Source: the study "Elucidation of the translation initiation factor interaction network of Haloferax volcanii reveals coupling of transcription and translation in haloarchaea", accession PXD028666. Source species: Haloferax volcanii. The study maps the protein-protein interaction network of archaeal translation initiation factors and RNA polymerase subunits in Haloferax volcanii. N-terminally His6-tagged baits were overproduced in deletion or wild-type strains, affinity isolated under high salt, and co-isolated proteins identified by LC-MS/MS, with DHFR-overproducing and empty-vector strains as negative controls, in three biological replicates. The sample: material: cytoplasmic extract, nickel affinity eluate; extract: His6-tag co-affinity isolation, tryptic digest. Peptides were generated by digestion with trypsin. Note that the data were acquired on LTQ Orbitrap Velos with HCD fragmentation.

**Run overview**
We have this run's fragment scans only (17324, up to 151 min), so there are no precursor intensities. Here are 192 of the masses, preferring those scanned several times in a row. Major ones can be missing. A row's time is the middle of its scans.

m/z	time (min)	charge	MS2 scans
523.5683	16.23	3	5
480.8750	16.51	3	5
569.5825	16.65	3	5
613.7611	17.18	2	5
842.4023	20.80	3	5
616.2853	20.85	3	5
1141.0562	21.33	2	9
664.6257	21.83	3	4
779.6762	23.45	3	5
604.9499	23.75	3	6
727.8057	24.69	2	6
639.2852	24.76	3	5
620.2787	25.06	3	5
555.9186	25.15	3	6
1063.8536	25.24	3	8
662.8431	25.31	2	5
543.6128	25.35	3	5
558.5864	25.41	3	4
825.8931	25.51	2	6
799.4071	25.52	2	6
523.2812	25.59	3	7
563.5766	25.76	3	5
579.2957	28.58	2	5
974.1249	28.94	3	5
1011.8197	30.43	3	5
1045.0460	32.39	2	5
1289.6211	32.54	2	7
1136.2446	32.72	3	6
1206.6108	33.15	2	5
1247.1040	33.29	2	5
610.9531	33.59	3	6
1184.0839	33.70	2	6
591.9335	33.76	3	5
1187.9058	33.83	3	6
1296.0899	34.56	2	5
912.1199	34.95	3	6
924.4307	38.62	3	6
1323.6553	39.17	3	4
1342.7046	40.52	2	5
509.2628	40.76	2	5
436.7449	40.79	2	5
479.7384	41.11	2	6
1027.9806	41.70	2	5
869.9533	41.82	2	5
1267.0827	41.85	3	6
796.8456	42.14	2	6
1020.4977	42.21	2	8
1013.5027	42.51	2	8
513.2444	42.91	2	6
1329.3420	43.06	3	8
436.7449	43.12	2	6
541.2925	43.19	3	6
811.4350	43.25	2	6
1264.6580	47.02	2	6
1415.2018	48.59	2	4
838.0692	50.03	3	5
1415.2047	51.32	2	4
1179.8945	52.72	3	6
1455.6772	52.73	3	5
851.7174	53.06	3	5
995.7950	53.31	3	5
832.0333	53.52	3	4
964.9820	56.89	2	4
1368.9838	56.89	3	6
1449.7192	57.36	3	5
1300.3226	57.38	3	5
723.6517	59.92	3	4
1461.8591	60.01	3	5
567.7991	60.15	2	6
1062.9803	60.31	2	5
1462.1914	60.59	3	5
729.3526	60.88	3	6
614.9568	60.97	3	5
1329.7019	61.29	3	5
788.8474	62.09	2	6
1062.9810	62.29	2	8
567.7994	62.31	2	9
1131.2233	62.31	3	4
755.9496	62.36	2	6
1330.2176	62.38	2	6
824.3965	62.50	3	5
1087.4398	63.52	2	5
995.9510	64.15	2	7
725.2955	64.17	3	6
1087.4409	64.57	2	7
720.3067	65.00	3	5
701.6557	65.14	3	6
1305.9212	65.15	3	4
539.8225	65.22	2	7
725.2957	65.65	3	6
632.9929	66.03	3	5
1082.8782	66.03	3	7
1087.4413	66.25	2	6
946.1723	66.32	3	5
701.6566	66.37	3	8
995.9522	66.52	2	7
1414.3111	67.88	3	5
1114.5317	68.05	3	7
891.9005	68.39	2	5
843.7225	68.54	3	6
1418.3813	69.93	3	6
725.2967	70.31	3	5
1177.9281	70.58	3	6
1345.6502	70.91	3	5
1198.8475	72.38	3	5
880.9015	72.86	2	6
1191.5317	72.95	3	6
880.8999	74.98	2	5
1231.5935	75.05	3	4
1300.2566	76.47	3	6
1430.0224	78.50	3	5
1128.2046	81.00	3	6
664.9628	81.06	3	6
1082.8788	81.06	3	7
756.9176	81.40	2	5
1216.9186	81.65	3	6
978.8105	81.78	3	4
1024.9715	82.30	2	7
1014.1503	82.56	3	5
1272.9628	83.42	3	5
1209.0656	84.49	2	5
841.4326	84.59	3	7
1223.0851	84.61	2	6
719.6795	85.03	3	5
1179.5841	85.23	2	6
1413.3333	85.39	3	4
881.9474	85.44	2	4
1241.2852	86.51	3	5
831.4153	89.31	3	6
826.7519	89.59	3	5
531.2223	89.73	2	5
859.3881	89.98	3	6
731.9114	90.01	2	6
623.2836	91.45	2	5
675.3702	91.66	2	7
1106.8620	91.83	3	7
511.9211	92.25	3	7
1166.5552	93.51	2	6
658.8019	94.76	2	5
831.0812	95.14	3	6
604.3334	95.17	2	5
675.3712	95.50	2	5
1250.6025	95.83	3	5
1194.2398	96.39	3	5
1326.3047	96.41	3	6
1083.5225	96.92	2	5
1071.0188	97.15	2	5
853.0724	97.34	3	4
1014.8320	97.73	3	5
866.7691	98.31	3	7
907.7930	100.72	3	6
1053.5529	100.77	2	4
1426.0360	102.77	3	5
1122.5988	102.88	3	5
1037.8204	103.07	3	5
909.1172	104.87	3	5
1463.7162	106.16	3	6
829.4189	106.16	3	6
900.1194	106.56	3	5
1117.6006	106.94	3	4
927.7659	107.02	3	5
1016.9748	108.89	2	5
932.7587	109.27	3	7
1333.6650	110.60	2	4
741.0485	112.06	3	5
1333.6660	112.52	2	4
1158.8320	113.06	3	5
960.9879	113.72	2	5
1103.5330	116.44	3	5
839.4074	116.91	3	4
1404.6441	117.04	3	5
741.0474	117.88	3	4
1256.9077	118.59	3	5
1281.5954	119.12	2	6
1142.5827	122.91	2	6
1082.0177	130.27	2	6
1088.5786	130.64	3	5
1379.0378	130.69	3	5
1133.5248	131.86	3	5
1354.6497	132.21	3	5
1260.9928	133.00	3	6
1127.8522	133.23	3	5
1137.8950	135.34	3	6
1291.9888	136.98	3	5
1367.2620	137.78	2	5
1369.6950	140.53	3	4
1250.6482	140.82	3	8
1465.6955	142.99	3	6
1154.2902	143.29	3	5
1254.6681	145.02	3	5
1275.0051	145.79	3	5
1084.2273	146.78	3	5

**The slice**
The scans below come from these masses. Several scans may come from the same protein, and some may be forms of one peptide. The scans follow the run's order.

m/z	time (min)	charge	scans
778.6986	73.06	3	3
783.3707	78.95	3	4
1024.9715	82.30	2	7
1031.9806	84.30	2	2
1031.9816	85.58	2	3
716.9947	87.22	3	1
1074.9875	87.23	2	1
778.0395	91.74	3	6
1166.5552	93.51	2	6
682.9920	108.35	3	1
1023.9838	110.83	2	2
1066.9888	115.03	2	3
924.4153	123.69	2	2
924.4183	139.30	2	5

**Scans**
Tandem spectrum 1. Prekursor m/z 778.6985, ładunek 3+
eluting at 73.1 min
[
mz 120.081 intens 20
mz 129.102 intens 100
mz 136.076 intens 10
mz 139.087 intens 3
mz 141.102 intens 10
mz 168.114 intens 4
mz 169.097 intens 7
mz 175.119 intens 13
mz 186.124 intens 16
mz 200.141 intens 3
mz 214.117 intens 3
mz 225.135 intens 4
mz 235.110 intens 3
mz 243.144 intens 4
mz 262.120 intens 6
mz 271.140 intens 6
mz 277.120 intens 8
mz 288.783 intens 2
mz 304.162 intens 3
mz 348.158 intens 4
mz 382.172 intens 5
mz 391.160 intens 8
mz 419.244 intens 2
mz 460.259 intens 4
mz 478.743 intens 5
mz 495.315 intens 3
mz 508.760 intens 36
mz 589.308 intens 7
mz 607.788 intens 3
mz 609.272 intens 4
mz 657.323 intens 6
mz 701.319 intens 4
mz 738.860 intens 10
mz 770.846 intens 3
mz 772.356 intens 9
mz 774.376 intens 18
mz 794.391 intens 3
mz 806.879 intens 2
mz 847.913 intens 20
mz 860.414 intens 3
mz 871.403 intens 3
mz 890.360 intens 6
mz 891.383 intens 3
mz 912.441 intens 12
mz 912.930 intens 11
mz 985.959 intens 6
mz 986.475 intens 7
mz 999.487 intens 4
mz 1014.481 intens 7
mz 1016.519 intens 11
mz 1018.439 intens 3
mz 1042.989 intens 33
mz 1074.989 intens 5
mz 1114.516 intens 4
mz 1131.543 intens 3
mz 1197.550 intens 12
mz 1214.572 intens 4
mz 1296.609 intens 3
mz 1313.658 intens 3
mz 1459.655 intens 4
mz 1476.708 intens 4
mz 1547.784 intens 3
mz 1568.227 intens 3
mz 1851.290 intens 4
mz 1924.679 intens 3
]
Ion assignments: 175.119 y1 | 304.162 y2 | 460.259 y3 | 589.308 y4 | 1016.519 y8 | 508.760 y8^2 | 1131.543 y9 | 770.846 y12^2 | 1074.989 y18^2 | 186.124 b2 | 243.144 b3 | 794.391 b8 | 701.319 y5-NH3 | 772.356 y6-NH3 | 999.487 y8-NH3 | 1114.516 y9-NH3 | 1214.572 y10-CH4SO | 1476.708 y12-CH4SO | 738.860 y12-CH4SO^2 | 871.403 y14-NH3^2 | 1042.989 y18-CH4SO^2 | 168.114 b2-H2O | 169.097 b2-NH3 | 225.135 b3-H2O | 262.120 internal GGF | 348.158 internal EFA | 391.160 internal GGFE | 120.081 Imm-F | 136.076 Imm-Y
Leading candidate: GKGGFEFAYVM(ox)DNLAEERER
Certainty: very likely
Source protein: Elongation factor 1-alpha (tuf, A0A6C0USX6)

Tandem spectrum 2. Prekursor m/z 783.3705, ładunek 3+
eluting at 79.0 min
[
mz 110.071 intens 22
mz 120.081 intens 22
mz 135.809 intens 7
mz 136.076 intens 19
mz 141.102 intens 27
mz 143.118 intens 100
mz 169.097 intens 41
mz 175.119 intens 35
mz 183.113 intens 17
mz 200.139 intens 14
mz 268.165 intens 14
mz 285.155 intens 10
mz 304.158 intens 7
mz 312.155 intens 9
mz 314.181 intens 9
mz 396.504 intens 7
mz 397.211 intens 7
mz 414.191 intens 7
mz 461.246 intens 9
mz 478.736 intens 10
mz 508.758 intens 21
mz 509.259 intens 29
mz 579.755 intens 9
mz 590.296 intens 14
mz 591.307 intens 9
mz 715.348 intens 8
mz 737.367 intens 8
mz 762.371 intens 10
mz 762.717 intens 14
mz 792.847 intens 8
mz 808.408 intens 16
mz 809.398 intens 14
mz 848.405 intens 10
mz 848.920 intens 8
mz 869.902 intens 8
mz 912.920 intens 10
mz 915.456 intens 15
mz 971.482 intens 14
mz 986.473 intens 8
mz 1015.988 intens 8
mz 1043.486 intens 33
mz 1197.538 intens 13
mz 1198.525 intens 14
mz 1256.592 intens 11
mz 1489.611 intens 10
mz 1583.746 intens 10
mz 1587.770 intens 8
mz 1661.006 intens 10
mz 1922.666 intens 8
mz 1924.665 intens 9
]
Ion assignments: 175.119 y1 | 304.158 y2 | 508.758 y8^2 | 200.139 b2 | 314.181 b4 | 461.246 b5 | 590.296 b6 | 737.367 b7 | 808.408 b8 | 183.113 b2-NH3 | 120.081 b3-H2O^2 | 136.076 Imm-Y
Leading candidate: GK(me)GGFEFAYVM(ox)DNLAEERER
Certainty: toss-up
Source protein: Elongation factor 1-alpha (tuf, A0A6C0USX6), if the peptide is right

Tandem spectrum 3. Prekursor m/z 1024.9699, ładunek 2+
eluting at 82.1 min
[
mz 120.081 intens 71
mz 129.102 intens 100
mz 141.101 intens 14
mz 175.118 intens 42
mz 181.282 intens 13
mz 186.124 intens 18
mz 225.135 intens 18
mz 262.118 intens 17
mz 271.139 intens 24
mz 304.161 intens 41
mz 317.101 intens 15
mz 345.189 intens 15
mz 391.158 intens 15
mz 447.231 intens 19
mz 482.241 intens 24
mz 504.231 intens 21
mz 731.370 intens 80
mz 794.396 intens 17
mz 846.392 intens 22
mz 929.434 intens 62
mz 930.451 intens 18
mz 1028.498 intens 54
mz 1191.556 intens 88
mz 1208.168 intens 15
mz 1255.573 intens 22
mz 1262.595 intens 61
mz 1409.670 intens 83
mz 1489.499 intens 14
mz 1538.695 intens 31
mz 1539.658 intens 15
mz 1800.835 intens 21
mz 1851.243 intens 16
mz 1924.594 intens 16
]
Compared with scan 1, the neutral mass is about 285.15 Da lighter. Shared peaks include scan 1's b2, b8, y1 and y2. Shifted by that mass: scan 1's y8 to 731.370 (y6 here), y9 to 846.392 (y7 here).
Ion assignments: 175.118 y1 | 304.161 y2 | 731.370 y6 | 846.392 y7 | 1255.573 y10 | 186.124 b2 | 447.231 b5 | 794.396 b8 | 929.434 y8-CH4SO | 1028.498 y9-CH4SO | 1262.595 y11-CH4SO | 1409.670 y12-CH4SO | 225.135 b3-H2O | 262.118 internal GGF | 120.081 Imm-F
Leading candidate: GKGGFEFAYVM(ox)DNLAEER
Certainty: very likely
Source protein: Elongation factor 1-alpha (tuf, A0A6C0USX6)

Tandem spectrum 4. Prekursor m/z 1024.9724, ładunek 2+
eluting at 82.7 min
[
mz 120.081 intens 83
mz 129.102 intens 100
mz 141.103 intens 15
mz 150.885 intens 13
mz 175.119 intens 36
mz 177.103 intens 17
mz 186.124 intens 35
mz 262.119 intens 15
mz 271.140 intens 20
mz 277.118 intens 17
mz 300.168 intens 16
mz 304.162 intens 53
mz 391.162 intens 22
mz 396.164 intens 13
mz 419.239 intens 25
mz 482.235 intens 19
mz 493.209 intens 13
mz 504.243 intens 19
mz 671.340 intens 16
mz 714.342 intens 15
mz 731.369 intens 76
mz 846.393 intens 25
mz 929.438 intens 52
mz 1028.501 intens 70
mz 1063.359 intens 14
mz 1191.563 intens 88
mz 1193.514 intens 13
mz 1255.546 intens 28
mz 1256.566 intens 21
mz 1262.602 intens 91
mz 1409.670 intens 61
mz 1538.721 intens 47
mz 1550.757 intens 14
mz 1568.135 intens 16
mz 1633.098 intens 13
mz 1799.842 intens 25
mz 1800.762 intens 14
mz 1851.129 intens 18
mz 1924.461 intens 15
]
The same precursor as scan 3. The peaks in common include that scan's b2, y1, y2, y6 and y7.
Ion assignments: 175.119 y1 | 304.162 y2 | 504.243 y4 | 731.369 y6 | 846.393 y7 | 186.124 b2 | 300.168 b4 | 714.342 y6-NH3 | 929.438 y8-CH4SO | 1028.501 y9-CH4SO | 1191.563 y10-CH4SO | 1262.602 y11-CH4SO | 1409.670 y12-CH4SO | 1538.721 y13-CH4SO | 262.119 internal GGF | 391.162 internal GGFE | 120.081 Imm-F
Leading candidate: GKGGFEFAYVM(ox)DNLAEER
Certainty: very likely
Source protein: Elongation factor 1-alpha (tuf, A0A6C0USX6)

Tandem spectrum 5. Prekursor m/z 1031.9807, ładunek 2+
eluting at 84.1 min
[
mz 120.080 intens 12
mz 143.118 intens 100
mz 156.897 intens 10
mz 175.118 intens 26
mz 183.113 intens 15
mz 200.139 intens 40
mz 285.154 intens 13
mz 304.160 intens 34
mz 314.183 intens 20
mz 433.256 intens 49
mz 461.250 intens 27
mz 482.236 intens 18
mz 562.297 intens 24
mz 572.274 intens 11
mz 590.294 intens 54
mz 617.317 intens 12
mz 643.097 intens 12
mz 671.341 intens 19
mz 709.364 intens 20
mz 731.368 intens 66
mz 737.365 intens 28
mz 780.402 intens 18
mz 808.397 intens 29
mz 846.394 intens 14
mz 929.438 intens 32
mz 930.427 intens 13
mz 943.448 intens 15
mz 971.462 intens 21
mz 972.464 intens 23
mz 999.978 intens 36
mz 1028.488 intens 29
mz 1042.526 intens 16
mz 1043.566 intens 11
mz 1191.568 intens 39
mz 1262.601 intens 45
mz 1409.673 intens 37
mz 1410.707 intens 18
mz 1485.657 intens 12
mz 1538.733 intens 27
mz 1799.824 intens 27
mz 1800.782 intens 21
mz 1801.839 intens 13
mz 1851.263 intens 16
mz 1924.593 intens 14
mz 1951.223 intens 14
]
Compared with scan 4, the neutral mass is about 14.02 Da heavier. The peaks in common include scan 4's y1, y2, y6 and y7. Moved by the same mass: scan 4's b2 to 200.139, b4 to 314.183.
Ion assignments: 175.118 y1 | 304.160 y2 | 617.317 y5 | 731.368 y6 | 846.394 y7 | 200.139 b2 | 314.183 b4 | 461.250 b5 | 590.294 b6 | 737.365 b7 | 808.397 b8 | 971.462 b9 | 1191.568 y10-CH4SO | 1262.601 y11-CH4SO | 1409.673 y12-CH4SO | 1799.824 y16-CH4SO | 183.113 b2-NH3 | 572.274 b6-H2O | 433.256 a5 | 562.297 a6 | 709.364 a7 | 780.402 a8 | 999.978 precursor-CH4SO^2 | 120.080 Imm-F | 972.464 b9 M+1
Leading candidate: GK(me)GGFEFAYVM(ox)DNLAEER
Certainty: very likely
Source protein: Elongation factor 1-alpha (tuf, A0A6C0USX6)

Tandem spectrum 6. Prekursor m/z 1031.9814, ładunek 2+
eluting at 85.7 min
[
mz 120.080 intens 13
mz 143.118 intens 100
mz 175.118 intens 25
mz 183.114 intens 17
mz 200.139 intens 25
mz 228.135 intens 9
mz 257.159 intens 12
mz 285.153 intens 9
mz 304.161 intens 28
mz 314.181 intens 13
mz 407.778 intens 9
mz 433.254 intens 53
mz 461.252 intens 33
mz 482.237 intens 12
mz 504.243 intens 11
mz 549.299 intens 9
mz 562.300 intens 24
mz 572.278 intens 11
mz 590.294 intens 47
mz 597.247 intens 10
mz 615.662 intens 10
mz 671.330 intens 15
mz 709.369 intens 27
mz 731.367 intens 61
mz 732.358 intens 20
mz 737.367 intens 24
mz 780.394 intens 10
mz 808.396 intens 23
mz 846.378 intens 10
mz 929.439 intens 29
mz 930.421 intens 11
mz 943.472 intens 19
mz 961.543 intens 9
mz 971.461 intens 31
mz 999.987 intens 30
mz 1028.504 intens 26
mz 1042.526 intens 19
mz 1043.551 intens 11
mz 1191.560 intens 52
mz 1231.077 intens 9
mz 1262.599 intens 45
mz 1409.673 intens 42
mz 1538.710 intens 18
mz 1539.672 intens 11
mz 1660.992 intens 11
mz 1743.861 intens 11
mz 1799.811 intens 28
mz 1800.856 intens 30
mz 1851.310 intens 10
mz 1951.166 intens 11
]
Same precursor as scan 5, but 2 min later. Recurring here: scan 5's b5, b6, b7, b8, b9, y1, y2 and y6.
Ion assignments: 175.118 y1 | 304.161 y2 | 504.243 y4 | 731.367 y6 | 200.139 b2 | 257.159 b3 | 314.181 b4 | 461.252 b5 | 590.294 b6 | 737.367 b7 | 808.396 b8 | 971.461 b9 | 1028.504 y9-CH4SO | 1191.560 y10-CH4SO | 1262.599 y11-CH4SO | 1409.673 y12-CH4SO | 1538.710 y13-CH4SO | 1799.811 y16-CH4SO | 183.114 b2-NH3 | 572.278 b6-H2O | 433.254 a5 | 562.300 a6 | 709.369 a7 | 943.472 a9 | 999.987 precursor-CH4SO^2 | 120.080 Imm-F
Leading candidate: GK(me)GGFEFAYVM(ox)DNLAEER
Certainty: very likely
Source protein: Elongation factor 1-alpha (tuf, A0A6C0USX6)

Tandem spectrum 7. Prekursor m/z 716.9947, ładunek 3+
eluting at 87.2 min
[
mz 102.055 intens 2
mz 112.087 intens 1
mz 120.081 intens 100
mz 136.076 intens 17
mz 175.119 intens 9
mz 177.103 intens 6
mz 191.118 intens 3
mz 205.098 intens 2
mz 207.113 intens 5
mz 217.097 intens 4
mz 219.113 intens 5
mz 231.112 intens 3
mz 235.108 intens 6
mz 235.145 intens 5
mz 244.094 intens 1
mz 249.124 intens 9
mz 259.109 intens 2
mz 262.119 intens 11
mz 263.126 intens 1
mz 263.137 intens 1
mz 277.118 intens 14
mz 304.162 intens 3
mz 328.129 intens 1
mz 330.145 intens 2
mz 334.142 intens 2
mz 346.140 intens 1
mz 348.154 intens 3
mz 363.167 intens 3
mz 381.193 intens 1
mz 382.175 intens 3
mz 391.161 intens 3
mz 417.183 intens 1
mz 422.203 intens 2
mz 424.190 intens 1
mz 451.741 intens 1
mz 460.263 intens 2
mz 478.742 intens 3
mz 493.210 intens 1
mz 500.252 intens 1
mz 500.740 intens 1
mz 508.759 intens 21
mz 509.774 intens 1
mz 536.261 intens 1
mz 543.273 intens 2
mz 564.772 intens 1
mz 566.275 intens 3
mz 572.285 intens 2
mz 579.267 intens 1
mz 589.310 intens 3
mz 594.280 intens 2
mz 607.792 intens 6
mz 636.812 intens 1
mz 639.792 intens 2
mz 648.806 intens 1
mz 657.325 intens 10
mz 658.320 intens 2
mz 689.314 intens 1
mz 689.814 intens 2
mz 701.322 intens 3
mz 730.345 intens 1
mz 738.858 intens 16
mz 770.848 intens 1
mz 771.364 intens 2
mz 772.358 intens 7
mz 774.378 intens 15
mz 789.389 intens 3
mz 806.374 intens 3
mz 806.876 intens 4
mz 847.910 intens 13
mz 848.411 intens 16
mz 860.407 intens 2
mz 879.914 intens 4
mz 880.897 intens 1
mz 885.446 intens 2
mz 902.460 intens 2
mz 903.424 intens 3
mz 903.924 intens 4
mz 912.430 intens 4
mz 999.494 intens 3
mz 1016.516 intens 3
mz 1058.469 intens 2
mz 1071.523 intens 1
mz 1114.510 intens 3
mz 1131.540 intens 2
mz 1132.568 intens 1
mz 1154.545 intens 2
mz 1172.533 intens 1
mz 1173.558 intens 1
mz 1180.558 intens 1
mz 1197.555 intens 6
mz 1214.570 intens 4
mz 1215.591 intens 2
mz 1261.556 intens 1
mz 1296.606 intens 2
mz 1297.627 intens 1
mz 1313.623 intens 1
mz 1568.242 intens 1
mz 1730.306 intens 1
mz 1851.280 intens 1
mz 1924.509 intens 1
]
Relative to scan 1, the neutral mass is about 185.11 Da lighter. Shared peaks include scan 1's y1, y2, y3, y4, y8, y8^2, y9 and y12^2.
Ion assignments: 175.119 y1 | 304.162 y2 | 460.263 y3 | 589.310 y4 | 789.389 y6 | 902.460 y7 | 451.741 y7^2 | 1016.516 y8 | 508.759 y8^2 | 1131.540 y9 | 566.275 y9^2 | 639.792 y10^2 | 770.848 y12^2 | 806.374 y13^2 | 879.914 y14^2 | 262.119 b3 | 391.161 b4 | 572.285 y4-NH3 | 701.322 y5-NH3 | 771.364 y6-H2O | 772.358 y6-NH3 | 885.446 y7-NH3 | 999.494 y8-NH3 | 500.252 y8-NH3^2 | 1114.510 y9-NH3 | 1214.570 y10-CH4SO | 1261.556 y10-NH3 | 607.792 y10-CH4SO^2 | 738.858 y12-CH4SO^2 | 774.378 y13-CH4SO^2 | 847.910 y14-CH4SO^2 | 363.167 a4 | 177.103 internal GF-CO | 191.118 internal FA-CO | 205.098 internal GF | 207.113 internal AY-CO | 219.113 internal FA | 235.108 internal AY | 249.124 internal FE-CO | 259.109 internal FE-H2O | 277.118 internal FE | 330.145 internal EFA-H2O | 334.142 internal GFE | 348.154 internal EFA | 382.175 internal FAY | 424.190 internal FEF | 102.055 Imm-E | 112.087 Imm-R-NH3 | 120.081 Imm-F | 136.076 Imm-Y | 806.876 y13^2 M+1 | 848.411 y14-CH4SO^2 M+1
Leading candidate: GGFEFAYVM(ox)DNLAEERER
Certainty: near certain
Source protein: Elongation factor 1-alpha (tuf, A0A6C0USX6)

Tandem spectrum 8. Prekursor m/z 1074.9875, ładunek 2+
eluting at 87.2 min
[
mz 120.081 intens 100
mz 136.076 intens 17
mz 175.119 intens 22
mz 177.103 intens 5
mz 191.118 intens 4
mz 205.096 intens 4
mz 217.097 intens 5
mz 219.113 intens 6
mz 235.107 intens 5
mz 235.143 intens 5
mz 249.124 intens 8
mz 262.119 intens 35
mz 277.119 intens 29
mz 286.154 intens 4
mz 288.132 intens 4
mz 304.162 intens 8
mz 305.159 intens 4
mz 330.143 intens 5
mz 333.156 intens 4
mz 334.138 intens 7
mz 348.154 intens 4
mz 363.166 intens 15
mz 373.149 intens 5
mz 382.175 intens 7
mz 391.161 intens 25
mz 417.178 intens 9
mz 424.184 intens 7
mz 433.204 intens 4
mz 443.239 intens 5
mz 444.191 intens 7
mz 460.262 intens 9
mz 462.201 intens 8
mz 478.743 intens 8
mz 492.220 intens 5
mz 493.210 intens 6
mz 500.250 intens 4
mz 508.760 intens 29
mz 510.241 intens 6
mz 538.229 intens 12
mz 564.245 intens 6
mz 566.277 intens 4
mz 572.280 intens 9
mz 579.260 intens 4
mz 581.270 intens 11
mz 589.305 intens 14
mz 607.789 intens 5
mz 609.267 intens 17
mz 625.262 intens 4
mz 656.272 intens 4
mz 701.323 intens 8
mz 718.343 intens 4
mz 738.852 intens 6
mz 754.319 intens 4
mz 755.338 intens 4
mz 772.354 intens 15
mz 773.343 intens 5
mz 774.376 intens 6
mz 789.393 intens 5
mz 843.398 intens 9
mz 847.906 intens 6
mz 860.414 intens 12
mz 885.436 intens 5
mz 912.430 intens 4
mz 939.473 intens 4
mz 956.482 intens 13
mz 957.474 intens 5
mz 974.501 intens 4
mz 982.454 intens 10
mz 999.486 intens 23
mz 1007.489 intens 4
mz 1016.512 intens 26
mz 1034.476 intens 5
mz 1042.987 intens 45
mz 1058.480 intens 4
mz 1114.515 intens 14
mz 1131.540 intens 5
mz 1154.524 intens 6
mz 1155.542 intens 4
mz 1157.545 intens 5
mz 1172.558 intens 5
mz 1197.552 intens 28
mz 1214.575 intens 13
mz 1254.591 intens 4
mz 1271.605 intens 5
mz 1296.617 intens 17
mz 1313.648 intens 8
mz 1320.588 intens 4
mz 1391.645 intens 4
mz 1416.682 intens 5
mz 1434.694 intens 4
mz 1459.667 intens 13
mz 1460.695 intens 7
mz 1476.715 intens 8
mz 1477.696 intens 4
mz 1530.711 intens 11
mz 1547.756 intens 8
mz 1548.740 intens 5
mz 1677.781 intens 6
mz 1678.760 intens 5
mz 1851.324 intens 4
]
Same neutral mass as scan 7, in a different charge state and at about the same time. Recurring here: that scan's y1, y2, y3, y4, y6, y8, y9 and y9^2.
Ion assignments: 175.119 y1 | 304.162 y2 | 460.262 y3 | 589.305 y4 | 718.343 y5 | 789.393 y6 | 1016.512 y8 | 1131.540 y9 | 566.277 y9^2 | 262.119 b3 | 391.161 b4 | 538.229 b5 | 609.267 b6 | 286.154 y2-H2O | 443.239 y3-NH3 | 572.280 y4-NH3 | 701.323 y5-NH3 | 772.354 y6-NH3 | 885.436 y7-NH3 | 999.486 y8-NH3 | 1114.515 y9-NH3 | 1214.575 y10-CH4SO | 1313.648 y11-CH4SO | 1476.715 y12-CH4SO | 373.149 b4-H2O | 754.319 b7-H2O | 363.166 a4 | 581.270 a6 | 1042.987 precursor-CH4SO^2 | 177.103 internal GF-CO | 191.118 internal FA-CO | 205.096 internal GF | 219.113 internal FA | 235.107 internal AY | 249.124 internal FE-CO | 277.119 internal FE | 330.143 internal EFA-H2O | 334.138 internal GFE | 348.154 internal EFA | 382.175 internal FAY | 424.184 internal FEF | 120.081 Imm-F | 136.076 Imm-Y
Leading candidate: GGFEFAYVM(ox)DNLAEERER
Certainty: near certain
Source protein: Elongation factor 1-alpha (tuf, A0A6C0USX6)

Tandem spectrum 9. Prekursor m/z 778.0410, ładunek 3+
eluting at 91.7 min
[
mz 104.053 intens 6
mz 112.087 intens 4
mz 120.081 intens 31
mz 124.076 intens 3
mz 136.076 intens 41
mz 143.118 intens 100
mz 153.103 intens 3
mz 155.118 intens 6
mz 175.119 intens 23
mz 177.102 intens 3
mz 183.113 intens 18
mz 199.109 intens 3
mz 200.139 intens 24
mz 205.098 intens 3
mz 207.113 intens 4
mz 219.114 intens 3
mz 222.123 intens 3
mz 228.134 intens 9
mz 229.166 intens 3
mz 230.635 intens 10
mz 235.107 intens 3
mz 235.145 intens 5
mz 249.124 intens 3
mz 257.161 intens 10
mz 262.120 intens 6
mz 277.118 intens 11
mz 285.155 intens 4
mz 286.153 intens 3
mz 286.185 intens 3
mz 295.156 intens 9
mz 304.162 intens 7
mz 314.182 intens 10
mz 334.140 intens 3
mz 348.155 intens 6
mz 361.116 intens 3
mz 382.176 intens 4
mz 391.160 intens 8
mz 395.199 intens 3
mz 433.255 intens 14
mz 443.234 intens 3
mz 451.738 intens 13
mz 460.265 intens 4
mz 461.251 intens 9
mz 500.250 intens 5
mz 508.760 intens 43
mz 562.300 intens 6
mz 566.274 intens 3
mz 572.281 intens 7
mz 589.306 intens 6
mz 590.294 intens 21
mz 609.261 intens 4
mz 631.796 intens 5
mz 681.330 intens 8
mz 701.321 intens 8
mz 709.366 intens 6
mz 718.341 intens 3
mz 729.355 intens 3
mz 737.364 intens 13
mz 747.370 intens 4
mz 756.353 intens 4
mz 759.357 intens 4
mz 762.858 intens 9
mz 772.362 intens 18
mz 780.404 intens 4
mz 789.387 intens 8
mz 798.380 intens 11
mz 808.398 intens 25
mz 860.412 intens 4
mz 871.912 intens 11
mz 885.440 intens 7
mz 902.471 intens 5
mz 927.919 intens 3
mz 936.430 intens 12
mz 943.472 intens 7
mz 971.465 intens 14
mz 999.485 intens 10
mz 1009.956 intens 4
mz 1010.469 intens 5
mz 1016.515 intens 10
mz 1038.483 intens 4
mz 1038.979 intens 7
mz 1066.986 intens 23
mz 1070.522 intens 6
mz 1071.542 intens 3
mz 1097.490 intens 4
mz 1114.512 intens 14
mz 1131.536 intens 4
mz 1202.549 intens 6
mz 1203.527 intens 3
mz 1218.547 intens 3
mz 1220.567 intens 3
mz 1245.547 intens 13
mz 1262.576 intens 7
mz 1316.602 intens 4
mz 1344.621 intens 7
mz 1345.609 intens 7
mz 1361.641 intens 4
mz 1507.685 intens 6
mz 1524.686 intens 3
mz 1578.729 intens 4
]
Against scan 1, the neutral mass is about 1.97 Da lighter. Shared peaks include scan 1's y1, y2, y3, y4, y8, y8^2 and y9.
Ion assignments: 175.119 y1 | 304.162 y2 | 460.265 y3 | 230.635 y3^2 | 589.306 y4 | 295.156 y4^2 | 718.341 y5 | 789.387 y6 | 395.199 y6^2 | 902.471 y7 | 451.738 y7^2 | 1016.515 y8 | 508.760 y8^2 | 1131.536 y9 | 566.274 y9^2 | 1262.576 y10 | 631.796 y10^2 | 1361.641 y11 | 681.330 y11^2 | 762.858 y12^2 | 798.380 y13^2 | 871.912 y14^2 | 936.430 y15^2 | 1009.956 y16^2 | 1038.483 y17^2 | 1066.986 y18^2 | 200.139 b2 | 257.161 b3 | 314.182 b4 | 461.251 b5 | 590.294 b6 | 737.364 b7 | 808.398 b8 | 971.465 b9 | 1070.522 b10 | 1316.602 b12 | 772.362 b14^2 | 286.153 y2-H2O | 701.321 y5-NH3 | 885.440 y7-NH3 | 999.485 y8-NH3 | 500.250 y8-NH3^2 | 1114.512 y9-NH3 | 1245.547 y10-NH3 | 1344.621 y11-NH3 | 1507.685 y12-NH3 | 1578.729 y13-NH3 | 183.113 b2-NH3 | 120.081 b3-H2O^2 | 443.234 b5-H2O | 222.123 b5-H2O^2 | 572.281 b6-H2O | 927.919 b17-H2O^2 | 229.166 a3 | 286.185 a4 | 433.255 a5 | 562.300 a6 | 709.366 a7 | 780.404 a8 | 943.472 a9 | 177.102 internal GF-CO | 205.098 internal GF | 207.113 internal AY-CO | 219.114 internal FA | 228.134 internal NL | 235.107 internal AY | 249.124 internal FE-CO | 262.120 internal GGF | 277.118 internal FE | 334.140 internal GFE | 348.155 internal EFA | 361.116 internal MDN | 382.176 internal FAY | 391.160 internal GGFE | 104.053 Imm-M | 112.087 Imm-R-NH3 | 136.076 Imm-Y | 1038.979 y17^2 M+1
Leading candidate: GK(me)GGFEFAYVMDNLAEERER
Certainty: very likely
Source protein: Elongation factor 1-alpha (tuf, A0A6C0USX6)

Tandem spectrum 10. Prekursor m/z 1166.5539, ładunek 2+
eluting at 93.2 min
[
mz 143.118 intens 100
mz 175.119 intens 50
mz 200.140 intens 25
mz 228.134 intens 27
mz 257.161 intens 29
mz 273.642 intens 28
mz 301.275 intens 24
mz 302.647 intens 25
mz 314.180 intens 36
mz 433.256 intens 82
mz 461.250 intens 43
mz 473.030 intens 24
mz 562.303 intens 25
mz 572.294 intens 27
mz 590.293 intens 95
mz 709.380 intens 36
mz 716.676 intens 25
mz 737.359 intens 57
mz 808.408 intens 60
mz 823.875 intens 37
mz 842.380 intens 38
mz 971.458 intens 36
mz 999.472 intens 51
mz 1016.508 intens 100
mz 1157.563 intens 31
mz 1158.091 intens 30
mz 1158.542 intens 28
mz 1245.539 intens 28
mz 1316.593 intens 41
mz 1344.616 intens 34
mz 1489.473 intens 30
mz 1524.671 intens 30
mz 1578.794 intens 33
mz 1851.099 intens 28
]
Same neutral mass as scan 9, in a different charge state. Shared peaks include scan 9's b5, b6, b7, b8, b9, b12, y1 and y8.
Ion assignments: 175.119 y1 | 1016.508 y8 | 200.140 b2 | 257.161 b3 | 314.180 b4 | 461.250 b5 | 590.293 b6 | 737.359 b7 | 808.408 b8 | 971.458 b9 | 1316.593 b12 | 999.472 y8-NH3 | 1245.539 y10-NH3 | 1344.616 y11-NH3 | 433.256 a5 | 1157.563 precursor-H2O^2 | 228.134 internal NL
Leading candidate: GK(me)GGFEFAYVMDNLAEERER
Certainty: very likely
Source protein: Elongation factor 1-alpha (tuf, A0A6C0USX6)

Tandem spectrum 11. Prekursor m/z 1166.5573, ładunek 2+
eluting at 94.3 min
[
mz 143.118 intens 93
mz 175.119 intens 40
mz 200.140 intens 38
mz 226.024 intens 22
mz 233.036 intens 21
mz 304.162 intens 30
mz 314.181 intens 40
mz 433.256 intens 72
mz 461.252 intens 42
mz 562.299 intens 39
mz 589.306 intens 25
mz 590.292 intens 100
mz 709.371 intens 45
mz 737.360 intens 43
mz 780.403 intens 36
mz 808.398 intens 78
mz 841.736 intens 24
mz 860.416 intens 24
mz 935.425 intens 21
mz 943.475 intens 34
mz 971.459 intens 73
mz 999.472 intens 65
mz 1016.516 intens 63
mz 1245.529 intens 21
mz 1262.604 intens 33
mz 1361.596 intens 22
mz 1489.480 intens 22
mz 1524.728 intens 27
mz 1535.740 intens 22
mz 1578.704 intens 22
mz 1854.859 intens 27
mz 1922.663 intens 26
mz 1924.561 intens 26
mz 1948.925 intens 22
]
The same neutral mass as scan 9, in a different charge state, but 3 min later. The peaks in common include that scan's b7, b8, b9, y1, y2, y4, y8 and y10.
Ion assignments: 175.119 y1 | 304.162 y2 | 589.306 y4 | 1016.516 y8 | 1262.604 y10 | 1524.728 y12 | 200.140 b2 | 314.181 b4 | 461.252 b5 | 590.292 b6 | 737.360 b7 | 808.398 b8 | 971.459 b9 | 999.472 y8-NH3 | 1578.704 y13-NH3 | 1854.859 b17-H2O | 433.256 a5 | 562.299 a6 | 709.371 a7 | 780.403 a8 | 943.475 a9
Leading candidate: GK(me)GGFEFAYVMDNLAEERER
Certainty: likely
Competing matches: GKGGFE(me)FAYVMDNLAEERER - long shot
Same sequence; the site is what is uncertain.
Source protein: Elongation factor 1-alpha (tuf, A0A6C0USX6)

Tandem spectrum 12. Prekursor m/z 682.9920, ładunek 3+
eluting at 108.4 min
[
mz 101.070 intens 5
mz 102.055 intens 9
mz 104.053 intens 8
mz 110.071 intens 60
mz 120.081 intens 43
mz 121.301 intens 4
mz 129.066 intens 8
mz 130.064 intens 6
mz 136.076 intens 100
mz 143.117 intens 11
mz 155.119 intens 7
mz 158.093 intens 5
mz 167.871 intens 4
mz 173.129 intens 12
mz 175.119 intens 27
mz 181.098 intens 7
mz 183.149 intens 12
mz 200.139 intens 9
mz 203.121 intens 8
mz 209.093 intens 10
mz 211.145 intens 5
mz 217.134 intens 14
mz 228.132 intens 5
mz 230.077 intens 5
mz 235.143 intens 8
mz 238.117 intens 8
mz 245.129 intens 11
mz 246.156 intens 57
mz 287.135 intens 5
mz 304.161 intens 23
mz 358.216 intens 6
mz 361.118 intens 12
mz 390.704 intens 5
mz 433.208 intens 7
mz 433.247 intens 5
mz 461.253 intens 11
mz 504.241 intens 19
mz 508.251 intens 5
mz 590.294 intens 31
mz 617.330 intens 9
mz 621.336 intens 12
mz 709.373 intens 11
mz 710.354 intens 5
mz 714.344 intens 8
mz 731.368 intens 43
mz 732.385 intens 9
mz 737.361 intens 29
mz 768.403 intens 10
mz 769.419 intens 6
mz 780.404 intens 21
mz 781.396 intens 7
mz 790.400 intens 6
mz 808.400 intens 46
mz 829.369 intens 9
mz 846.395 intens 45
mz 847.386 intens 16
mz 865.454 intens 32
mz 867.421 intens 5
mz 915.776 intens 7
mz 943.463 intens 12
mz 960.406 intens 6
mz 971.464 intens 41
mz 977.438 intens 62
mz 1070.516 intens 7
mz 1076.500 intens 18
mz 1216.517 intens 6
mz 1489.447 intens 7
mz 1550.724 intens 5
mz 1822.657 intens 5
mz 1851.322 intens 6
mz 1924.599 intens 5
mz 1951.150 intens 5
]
Against scan 5, the neutral mass is about 15.99 Da lighter. Recurring here: that scan's b7, b8, b9, y1, y2, y5, y6 and y7.
Ion assignments: 175.119 y1 | 304.161 y2 | 433.208 y3 | 504.241 y4 | 617.330 y5 | 731.368 y6 | 846.395 y7 | 977.438 y8 | 1076.500 y9 | 200.139 b2 | 461.253 b5 | 590.294 b6 | 737.361 b7 | 808.400 b8 | 971.464 b9 | 158.093 y1-NH3 | 287.135 y2-NH3 | 714.344 y6-NH3 | 829.369 y7-NH3 | 960.406 y8-NH3 | 120.081 b3-H2O^2 | 780.404 a8 | 943.463 a9 | 230.077 internal DN | 361.118 internal MDN | 102.055 Imm-E | 104.053 Imm-M | 136.076 Imm-Y
Leading candidate: GK(me)GGFEFAYVMDNLAEER
Certainty: very likely
Source protein: Elongation factor 1-alpha (tuf, A0A6C0USX6)

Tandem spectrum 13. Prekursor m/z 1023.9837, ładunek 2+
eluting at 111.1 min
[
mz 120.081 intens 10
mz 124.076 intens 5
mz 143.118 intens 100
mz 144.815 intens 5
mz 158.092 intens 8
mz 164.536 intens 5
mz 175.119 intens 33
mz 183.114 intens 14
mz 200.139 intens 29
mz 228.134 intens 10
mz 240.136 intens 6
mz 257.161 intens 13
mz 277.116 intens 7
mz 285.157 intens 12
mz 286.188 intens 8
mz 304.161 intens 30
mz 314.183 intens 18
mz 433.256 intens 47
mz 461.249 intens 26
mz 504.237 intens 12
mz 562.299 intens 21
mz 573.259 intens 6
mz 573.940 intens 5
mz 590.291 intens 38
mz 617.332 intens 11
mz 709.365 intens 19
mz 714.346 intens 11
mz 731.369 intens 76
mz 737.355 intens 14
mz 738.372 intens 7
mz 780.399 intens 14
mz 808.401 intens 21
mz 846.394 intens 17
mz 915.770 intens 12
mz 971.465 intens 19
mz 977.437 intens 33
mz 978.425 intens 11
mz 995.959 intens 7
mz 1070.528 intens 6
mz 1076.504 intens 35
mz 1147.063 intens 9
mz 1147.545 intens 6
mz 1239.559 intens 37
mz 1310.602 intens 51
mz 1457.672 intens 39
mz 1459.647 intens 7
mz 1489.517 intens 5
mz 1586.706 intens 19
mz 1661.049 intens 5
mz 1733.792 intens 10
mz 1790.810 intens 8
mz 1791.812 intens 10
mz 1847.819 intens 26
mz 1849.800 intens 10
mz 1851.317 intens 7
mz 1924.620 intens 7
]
Same neutral mass as scan 12, in a different charge state, but 3 min later. Shared peaks include scan 12's y1, y2, y4, y5, y6, y7, y8 and y9.
Ion assignments: 175.119 y1 | 304.161 y2 | 504.237 y4 | 617.332 y5 | 731.369 y6 | 846.394 y7 | 977.437 y8 | 1076.504 y9 | 1239.559 y10 | 1310.602 y11 | 1457.672 y12 | 1586.706 y13 | 1733.792 y14 | 1790.810 y15 | 1847.819 y16 | 200.139 b2 | 257.161 b3 | 314.183 b4 | 461.249 b5 | 590.291 b6 | 737.355 b7 | 808.401 b8 | 971.465 b9 | 1070.528 b10 | 158.092 y1-NH3 | 714.346 y6-NH3 | 183.114 b2-NH3 | 240.136 b3-NH3 | 573.259 b6-NH3 | 286.188 a4 | 433.256 a5 | 562.299 a6 | 709.365 a7 | 780.399 a8 | 228.134 internal NL | 277.116 internal FE | 120.081 Imm-F | 1791.812 y15 M+1
Leading candidate: GK(me)GGFEFAYVMDNLAEER
Certainty: very likely
Source protein: Elongation factor 1-alpha (tuf, A0A6C0USX6)

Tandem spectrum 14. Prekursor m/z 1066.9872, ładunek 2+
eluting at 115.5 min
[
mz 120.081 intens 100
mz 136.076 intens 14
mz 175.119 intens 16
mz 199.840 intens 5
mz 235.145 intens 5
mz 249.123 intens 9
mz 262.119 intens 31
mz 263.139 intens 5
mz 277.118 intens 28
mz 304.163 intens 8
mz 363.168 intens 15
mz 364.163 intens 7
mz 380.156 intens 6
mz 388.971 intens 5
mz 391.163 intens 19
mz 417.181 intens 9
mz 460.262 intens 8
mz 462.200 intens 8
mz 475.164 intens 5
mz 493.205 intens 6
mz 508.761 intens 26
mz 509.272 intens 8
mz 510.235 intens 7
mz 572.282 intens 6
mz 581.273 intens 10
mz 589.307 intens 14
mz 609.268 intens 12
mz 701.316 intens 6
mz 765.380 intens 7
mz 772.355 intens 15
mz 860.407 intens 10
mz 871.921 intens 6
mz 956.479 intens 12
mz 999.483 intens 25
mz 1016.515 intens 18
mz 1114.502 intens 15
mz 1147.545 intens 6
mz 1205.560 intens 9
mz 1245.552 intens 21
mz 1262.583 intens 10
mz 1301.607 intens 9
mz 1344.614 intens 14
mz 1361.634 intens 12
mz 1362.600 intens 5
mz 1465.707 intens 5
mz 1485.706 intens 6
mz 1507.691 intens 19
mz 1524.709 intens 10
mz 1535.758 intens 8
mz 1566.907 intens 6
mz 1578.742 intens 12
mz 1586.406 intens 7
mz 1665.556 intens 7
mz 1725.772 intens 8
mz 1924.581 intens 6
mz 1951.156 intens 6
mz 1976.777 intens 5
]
Against scan 8, this peptide measures about 16.00 Da lighter. Recurring here: that scan's b3, b4, b6, y1, y2, y3, y4 and y8.
Ion assignments: 175.119 y1 | 304.163 y2 | 460.262 y3 | 589.307 y4 | 1016.515 y8 | 1262.583 y10 | 1524.709 y12 | 871.921 y14^2 | 262.119 b3 | 391.163 b4 | 609.268 b6 | 572.282 y4-NH3 | 701.316 y5-NH3 | 772.355 y6-NH3 | 999.483 y8-NH3 | 1245.552 y10-NH3 | 1507.691 y12-NH3 | 363.168 a4 | 581.273 a6 | 235.145 internal YV-CO | 249.123 internal FE-CO | 263.139 internal YV | 277.118 internal FE | 120.081 Imm-F | 136.076 Imm-Y
Leading candidate: GGFEFAYVMDNLAEERER
Certainty: near certain
Source protein: Elongation factor 1-alpha (tuf, A0A6C0USX6)

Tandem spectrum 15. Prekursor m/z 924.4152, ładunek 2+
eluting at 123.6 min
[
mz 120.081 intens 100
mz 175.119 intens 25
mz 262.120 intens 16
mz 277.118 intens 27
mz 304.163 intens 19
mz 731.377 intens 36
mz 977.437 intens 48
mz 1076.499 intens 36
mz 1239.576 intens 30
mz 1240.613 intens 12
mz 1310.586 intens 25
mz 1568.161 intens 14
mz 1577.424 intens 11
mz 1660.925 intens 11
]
Relative to scan 14, this peptide measures about 285.14 Da lighter. Shared peaks include that scan's b3, y1 and y2. Shifted by that mass: that scan's y8 to 731.377 (y6 here), y10 to 977.437 (y8 here), y12 to 1239.576 (y10 here).
Ion assignments: 175.119 y1 | 304.163 y2 | 731.377 y6 | 977.437 y8 | 1076.499 y9 | 1239.576 y10 | 1310.586 y11 | 262.120 b3 | 277.118 internal FE | 120.081 Imm-F
Leading candidate: GGFEFAYVMDNLAEER
Certainty: near certain
Source protein: Elongation factor 1-alpha (tuf, A0A6C0USX6)

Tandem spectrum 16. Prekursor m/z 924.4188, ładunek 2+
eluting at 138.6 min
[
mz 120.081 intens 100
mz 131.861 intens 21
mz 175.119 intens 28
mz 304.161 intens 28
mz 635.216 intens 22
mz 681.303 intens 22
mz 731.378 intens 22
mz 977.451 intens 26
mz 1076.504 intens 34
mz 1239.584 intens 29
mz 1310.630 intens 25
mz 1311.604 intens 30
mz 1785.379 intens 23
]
The same precursor as scan 15, but 15 min later. The peaks in common include that scan's y1, y2, y6, y8, y9 and y10.
Ion assignments: 175.119 y1 | 304.161 y2 | 731.378 y6 | 977.451 y8 | 1076.504 y9 | 1239.584 y10 | 1310.630 y11 | 120.081 Imm-F
Leading candidate: GGFEFAYVMDNLAEER
Certainty: very likely
Source protein: Elongation factor 1-alpha (tuf, A0A6C0USX6)

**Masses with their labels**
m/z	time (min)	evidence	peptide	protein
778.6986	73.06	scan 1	GKGGFEFAYVM(ox)DNLAEERER	tuf
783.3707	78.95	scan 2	GK(me)GGFEFAYVM(ox)DNLAEERER (only a guess)	tuf, if the peptide is right
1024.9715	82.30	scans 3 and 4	GKGGFEFAYVM(ox)DNLAEER	tuf
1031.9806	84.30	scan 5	GK(me)GGFEFAYVM(ox)DNLAEER	tuf
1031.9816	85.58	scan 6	GK(me)GGFEFAYVM(ox)DNLAEER	tuf
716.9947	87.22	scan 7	GGFEFAYVM(ox)DNLAEERER	tuf
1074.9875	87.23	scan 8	GGFEFAYVM(ox)DNLAEERER	tuf
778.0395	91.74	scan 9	GK(me)GGFEFAYVMDNLAEERER	tuf
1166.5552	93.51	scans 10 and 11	GK(me)GGFEFAYVMDNLAEERER	tuf
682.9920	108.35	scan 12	GK(me)GGFEFAYVMDNLAEER	tuf
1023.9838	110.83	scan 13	GK(me)GGFEFAYVMDNLAEER	tuf
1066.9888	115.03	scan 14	GGFEFAYVMDNLAEERER	tuf
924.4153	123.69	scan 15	GGFEFAYVMDNLAEER	tuf
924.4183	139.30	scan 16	GGFEFAYVMDNLAEER	tuf

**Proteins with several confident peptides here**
- Scans 1, 3, 4, 5, 6, 7, 8, 9, 10, 11, 12, 13, 14, 15 and 16: 4 peptides of Elongation factor 1-alpha (tuf, A0A6C0USX6). These scans cover residues 49-68 of its 421 residues. Scan 2 may belong here too.